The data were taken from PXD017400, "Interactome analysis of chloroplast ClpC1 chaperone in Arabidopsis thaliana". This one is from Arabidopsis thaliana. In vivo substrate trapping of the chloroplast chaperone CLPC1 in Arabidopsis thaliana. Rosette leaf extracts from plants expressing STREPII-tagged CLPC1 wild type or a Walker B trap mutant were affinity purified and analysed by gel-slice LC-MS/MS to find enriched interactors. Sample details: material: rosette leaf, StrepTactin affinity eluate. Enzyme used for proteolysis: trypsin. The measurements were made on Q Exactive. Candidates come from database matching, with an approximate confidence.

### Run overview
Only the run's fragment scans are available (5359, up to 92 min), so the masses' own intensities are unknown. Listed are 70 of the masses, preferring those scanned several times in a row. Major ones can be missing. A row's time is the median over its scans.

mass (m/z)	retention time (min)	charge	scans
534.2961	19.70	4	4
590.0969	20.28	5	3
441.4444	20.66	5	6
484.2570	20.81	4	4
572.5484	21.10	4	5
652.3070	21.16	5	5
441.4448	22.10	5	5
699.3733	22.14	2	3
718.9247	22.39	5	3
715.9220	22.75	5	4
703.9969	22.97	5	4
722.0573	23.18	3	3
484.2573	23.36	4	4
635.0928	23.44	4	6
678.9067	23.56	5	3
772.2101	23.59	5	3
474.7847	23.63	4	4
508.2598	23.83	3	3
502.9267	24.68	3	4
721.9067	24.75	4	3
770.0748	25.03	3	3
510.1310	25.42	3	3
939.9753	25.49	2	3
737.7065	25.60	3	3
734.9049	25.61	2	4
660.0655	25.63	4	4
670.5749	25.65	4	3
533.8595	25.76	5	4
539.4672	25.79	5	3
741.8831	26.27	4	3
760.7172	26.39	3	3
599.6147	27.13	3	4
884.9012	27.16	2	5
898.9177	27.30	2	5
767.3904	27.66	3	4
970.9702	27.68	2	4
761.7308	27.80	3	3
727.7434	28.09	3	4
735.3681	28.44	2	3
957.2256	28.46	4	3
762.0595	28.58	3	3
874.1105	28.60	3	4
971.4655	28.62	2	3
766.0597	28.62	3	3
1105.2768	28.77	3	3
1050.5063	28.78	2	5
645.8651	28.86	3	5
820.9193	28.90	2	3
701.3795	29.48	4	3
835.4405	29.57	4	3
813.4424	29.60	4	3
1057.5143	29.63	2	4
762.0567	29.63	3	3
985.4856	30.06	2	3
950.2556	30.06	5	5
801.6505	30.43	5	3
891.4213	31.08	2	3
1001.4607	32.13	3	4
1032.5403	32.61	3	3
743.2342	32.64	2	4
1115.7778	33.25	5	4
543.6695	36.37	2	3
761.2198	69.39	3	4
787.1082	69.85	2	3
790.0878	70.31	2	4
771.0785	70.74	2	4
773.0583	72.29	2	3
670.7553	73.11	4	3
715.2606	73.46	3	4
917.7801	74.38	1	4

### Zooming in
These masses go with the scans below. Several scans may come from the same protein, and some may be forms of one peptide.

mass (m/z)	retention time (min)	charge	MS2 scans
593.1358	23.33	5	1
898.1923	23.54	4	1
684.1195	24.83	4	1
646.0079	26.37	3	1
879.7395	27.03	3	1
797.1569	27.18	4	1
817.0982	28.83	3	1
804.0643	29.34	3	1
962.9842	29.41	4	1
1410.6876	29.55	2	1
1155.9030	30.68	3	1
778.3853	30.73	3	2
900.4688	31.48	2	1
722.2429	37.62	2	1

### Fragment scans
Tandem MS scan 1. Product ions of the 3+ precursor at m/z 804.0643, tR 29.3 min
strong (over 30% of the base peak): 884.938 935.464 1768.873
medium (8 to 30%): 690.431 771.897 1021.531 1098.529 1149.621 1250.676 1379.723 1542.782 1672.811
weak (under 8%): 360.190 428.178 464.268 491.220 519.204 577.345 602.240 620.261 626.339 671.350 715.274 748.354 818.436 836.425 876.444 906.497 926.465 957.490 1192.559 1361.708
Likeliest peptide: LTYYTPEYETKDTDILAAFR (secure)
Peak assignments: 360.190: b3-H2O, 464.268: y4, 577.345: y5, 620.261: int PEYET, 690.431: y6, 748.354: int PEYETK, 771.897: y13++, 836.425: y14++, 884.938: y15++, 906.497: y8, 926.465: y16-H2O++, 935.464: y16++, 1021.531: y9, 1098.529: y18++, 1149.621: y10, 1250.676: y11, 1361.708: y12-H2O, 1379.723: y12, 1542.782: y13, 1768.873: y15

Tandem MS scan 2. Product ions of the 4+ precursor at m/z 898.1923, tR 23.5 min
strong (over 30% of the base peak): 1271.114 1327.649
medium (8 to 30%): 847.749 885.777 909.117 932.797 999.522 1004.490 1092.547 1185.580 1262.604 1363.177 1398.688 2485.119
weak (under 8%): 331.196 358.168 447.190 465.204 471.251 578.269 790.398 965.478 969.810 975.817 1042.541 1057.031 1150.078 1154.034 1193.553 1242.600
Likeliest peptide: unidentified

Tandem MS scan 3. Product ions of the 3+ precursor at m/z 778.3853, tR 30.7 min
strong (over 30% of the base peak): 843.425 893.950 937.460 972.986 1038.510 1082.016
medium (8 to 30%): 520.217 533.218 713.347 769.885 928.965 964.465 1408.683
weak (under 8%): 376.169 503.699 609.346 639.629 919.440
Likeliest peptide: GLSMASTFIGNSTSIQEMFRR (probable)
Peak assignments: 713.347: y12++, 769.885: y13++, 843.425: y14++, 893.950: y15++, 928.965: y16-NH3++, 937.460: y16++, 964.465: y17-NH3++, 972.986: y17++, 1038.510: y18++, 1082.016: y19++, 1408.683: y12-NH3

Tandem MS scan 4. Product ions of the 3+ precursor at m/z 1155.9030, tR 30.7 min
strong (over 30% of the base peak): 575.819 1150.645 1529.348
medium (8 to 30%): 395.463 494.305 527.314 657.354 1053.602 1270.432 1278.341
Likeliest peptide: TIQFVDWC[+57.0215]PTGFKC[+57.0215]GINYQPPTVVPGGDLAK (uncertain)
Peak assignments: 575.819: y12++, 657.354: y7, 1053.602: y11, 1150.645: y12

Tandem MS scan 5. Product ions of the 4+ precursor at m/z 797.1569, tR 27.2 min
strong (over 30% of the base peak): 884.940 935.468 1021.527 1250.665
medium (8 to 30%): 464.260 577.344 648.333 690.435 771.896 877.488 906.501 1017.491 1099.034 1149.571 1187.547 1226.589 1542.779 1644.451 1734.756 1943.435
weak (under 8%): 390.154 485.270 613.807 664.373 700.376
Compared with scan 1, the neutral mass is about 775.43 Da heavier. The peaks in common include that scan's y5, y8, y9, y11, y13, y13++, y15++ and y16++.
Likeliest peptide: AGVKEYKLTYYTPEYETKDTDILAAFR (probable)
Peak assignments: 464.260: y4, 485.270: b5, 577.344: y5, 648.333: b6, 771.896: y13++, 884.940: y15++, 906.501: y8, 935.468: y16++, 1021.527: y9, 1250.665: y11, 1542.779: y13

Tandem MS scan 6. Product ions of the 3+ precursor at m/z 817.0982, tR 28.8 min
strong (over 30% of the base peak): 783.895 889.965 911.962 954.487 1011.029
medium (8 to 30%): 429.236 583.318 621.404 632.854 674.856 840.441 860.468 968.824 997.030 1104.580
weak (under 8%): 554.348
Likeliest peptide: GIMKPRPVSPEMQDIVELPEIA (uncertain)
Peak assignments: 429.236: y4, 783.895: b14++, 840.441: b15++, 889.965: b16++, 954.487: b17++, 1011.029: b18++

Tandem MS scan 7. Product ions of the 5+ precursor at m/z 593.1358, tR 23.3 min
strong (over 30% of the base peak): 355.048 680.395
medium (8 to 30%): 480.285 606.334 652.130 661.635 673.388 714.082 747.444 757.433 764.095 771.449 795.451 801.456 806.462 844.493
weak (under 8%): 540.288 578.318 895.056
Likeliest peptide: none found

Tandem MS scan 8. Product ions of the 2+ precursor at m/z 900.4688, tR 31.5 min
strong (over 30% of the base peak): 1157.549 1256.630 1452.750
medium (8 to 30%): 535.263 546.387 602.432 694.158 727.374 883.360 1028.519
Likeliest peptide: AYLPVVESFGFSSQLR (probable)
Peak assignments: 1028.519: y9, 1157.549: y10, 1256.630: y11, 1452.750: y13

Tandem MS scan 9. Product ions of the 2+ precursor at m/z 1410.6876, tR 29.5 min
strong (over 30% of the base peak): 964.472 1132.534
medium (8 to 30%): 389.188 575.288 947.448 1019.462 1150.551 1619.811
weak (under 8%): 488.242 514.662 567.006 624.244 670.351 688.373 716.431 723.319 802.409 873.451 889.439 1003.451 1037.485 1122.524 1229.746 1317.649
Likeliest peptide: not identified

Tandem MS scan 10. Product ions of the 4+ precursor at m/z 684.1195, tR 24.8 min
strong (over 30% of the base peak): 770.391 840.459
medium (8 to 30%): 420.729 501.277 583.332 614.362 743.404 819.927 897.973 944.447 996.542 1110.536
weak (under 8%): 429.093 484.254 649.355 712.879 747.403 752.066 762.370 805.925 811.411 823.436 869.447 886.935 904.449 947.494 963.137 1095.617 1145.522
Likeliest peptide: GIMKPRPVSQAMQDVVGVPEIPRTQ (probable)
Peak assignments: 420.729: y7++, 484.254: y4-NH3, 501.277: y4, 583.332: b11++, 614.362: y5, 712.879: b13++, 743.404: y6, 770.391: b14++, 811.411: b15-NH3++, 819.927: b15++, 823.436: y7-NH3, 840.459: y7, 869.447: b16++, 897.973: b17++, 947.494: b18++, 996.542: y9, 1095.617: y10

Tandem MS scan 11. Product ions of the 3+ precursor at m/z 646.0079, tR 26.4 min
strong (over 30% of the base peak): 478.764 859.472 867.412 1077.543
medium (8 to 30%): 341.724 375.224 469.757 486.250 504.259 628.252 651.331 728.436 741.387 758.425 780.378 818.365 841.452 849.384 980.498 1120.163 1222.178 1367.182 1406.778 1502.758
Likeliest peptide: KGLKEAMTPLSEFEDKL (secure)
Peak assignments: 375.224: y3, 469.757: b9-H2O++, 478.764: b9++, 486.250: y4-H2O, 504.259: y4, 651.331: y5, 741.387: b7-NH3, 758.425: b7, 780.378: y6, 841.452: b8-H2O, 849.384: y7-H2O, 859.472: b8, 867.412: y7, 980.498: y8, 1077.543: y9

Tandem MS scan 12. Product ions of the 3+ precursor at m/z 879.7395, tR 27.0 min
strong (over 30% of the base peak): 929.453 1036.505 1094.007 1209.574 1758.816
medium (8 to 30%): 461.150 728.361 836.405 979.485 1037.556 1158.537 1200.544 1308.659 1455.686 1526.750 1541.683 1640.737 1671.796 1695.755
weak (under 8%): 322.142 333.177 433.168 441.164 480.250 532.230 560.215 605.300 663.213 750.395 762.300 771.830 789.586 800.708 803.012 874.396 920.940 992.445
Likeliest peptide: GYTEDDVVSTDFVGDNRSSIFDAK (secure)
Peak assignments: 322.142: b3, 333.177: y3, 433.168: b4-H2O, 461.150: int TEDD, 480.250: y4, 605.300: y11++, 728.361: y13++, 762.300: b7-H2O, 836.405: y15++, 920.940: y17-NH3++, 929.453: y17++, 1036.505: y19++, 1037.556: y9, 1094.007: y20++, 1158.537: y21++, 1200.544: y22-NH3++, 1209.574: y11, 1308.659: y12, 1671.796: y15, 1758.816: y16

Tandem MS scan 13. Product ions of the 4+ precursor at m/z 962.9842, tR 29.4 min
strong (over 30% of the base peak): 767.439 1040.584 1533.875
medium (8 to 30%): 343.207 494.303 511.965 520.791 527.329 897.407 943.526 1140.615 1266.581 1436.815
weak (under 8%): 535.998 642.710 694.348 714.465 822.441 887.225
Likeliest peptide: TIQFVDWC[+57.0215]PTGFKC[+57.0215]GINYQPPTVVPGGDLAKVQR (uncertain)
Peak assignments: 511.965: y15+++, 520.791: y10++, 714.465: y6, 767.439: y15++, 943.526: y9, 1040.584: y10, 1436.815: y14, 1533.875: y15

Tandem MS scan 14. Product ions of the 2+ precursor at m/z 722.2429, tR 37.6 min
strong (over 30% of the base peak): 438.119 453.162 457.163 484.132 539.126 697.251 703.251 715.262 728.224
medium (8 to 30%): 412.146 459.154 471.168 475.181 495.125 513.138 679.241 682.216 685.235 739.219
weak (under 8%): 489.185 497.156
Likeliest peptide: unidentified

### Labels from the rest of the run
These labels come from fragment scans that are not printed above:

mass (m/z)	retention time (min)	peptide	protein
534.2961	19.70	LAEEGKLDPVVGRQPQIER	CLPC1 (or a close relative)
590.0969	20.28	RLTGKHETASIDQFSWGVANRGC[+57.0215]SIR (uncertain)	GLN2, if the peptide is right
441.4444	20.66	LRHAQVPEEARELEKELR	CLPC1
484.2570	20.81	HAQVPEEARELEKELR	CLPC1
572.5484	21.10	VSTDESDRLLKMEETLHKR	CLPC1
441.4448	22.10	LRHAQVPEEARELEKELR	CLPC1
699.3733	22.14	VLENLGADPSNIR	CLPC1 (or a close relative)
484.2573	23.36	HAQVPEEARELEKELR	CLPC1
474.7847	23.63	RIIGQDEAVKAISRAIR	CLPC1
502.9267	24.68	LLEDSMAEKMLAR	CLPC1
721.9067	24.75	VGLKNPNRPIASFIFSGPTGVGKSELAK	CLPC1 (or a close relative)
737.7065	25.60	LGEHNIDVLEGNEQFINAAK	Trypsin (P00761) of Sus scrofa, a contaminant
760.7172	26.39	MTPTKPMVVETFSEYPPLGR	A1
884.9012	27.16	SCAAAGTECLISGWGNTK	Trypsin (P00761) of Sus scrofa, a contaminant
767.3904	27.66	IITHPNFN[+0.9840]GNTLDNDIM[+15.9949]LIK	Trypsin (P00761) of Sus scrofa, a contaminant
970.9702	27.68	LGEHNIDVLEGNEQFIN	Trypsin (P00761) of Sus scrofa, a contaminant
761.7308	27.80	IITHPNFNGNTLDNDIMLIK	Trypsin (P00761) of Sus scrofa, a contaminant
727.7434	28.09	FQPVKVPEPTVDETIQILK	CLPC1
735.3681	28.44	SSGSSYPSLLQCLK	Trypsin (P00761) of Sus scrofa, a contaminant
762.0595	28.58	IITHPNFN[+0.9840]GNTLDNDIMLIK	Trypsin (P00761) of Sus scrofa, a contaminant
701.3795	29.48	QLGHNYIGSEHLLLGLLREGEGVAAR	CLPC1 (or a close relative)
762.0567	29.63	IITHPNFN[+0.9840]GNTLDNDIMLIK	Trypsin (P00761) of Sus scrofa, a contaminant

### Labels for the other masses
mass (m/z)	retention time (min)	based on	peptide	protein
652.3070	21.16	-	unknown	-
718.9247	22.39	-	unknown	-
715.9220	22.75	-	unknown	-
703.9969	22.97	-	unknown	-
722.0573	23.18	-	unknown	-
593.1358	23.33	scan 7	unknown	-
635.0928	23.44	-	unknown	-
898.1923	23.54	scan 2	unknown	-
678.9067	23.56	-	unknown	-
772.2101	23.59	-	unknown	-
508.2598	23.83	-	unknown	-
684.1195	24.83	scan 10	GIMKPRPVSQAMQDVVGVPEIPRTQ	hypothetical protein (A0A178UX40)
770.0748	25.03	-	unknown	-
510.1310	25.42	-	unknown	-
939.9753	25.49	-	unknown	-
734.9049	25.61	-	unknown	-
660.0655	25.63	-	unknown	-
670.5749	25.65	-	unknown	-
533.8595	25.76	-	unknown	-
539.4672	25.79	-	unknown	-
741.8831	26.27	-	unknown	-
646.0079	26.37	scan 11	KGLKEAMTPLSEFEDKL	LOS1
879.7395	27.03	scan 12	GYTEDDVVSTDFVGDNRSSIFDAK	GAPC2 (or a close relative)
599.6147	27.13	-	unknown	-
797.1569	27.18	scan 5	AGVKEYKLTYYTPEYETKDTDILAAFR	rbcL
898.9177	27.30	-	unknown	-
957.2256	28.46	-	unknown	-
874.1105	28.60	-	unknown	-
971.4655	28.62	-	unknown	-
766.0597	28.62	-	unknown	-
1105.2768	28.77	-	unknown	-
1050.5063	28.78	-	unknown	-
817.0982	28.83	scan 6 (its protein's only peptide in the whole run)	GIMKPRPVSPEMQDIVELPEIA (uncertain)	DM2 domain-containing protein (A0A5S9WY68), if the peptide is right (rests on one peptide)
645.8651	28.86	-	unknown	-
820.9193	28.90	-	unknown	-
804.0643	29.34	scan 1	LTYYTPEYETKDTDILAAFR	rbcL
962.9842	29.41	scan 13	TIQFVDWC[+57.0215]PTGFKC[+57.0215]GINYQPPTVVPGGDLAKVQR (uncertain)	TUBA2 (or a close relative), if the peptide is right
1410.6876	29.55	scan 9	unknown	-
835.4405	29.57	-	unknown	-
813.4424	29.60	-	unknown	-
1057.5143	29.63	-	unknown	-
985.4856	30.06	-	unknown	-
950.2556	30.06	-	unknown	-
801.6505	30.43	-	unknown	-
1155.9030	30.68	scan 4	TIQFVDWC[+57.0215]PTGFKC[+57.0215]GINYQPPTVVPGGDLAK (uncertain)	TUBA2 (or a close relative), if the peptide is right
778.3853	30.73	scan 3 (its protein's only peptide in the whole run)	GLSMASTFIGNSTSIQEMFRR	TUBB6 (rests on one peptide)
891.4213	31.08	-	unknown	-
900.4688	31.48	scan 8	AYLPVVESFGFSSQLR	LOS1
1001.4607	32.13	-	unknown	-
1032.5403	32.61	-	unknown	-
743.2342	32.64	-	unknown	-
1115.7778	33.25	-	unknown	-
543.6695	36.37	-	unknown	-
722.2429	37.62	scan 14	unknown	-
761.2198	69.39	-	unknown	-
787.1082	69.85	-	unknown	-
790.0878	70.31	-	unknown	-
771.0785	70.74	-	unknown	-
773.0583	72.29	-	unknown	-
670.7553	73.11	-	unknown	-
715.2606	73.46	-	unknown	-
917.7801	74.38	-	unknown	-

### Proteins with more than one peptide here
- Scans 1 and 5: 2 peptides of Ribulose bisphosphate carboxylase large chain (rbcL, O03042). These scans cover residues 15-41 of its 479 residues.
- Scans 8 and 11: 2 peptides of Elongation factor 2 (LOS1, Q9ASR1). These scans cover residues 771-786 and 827-843 of its 843 residues.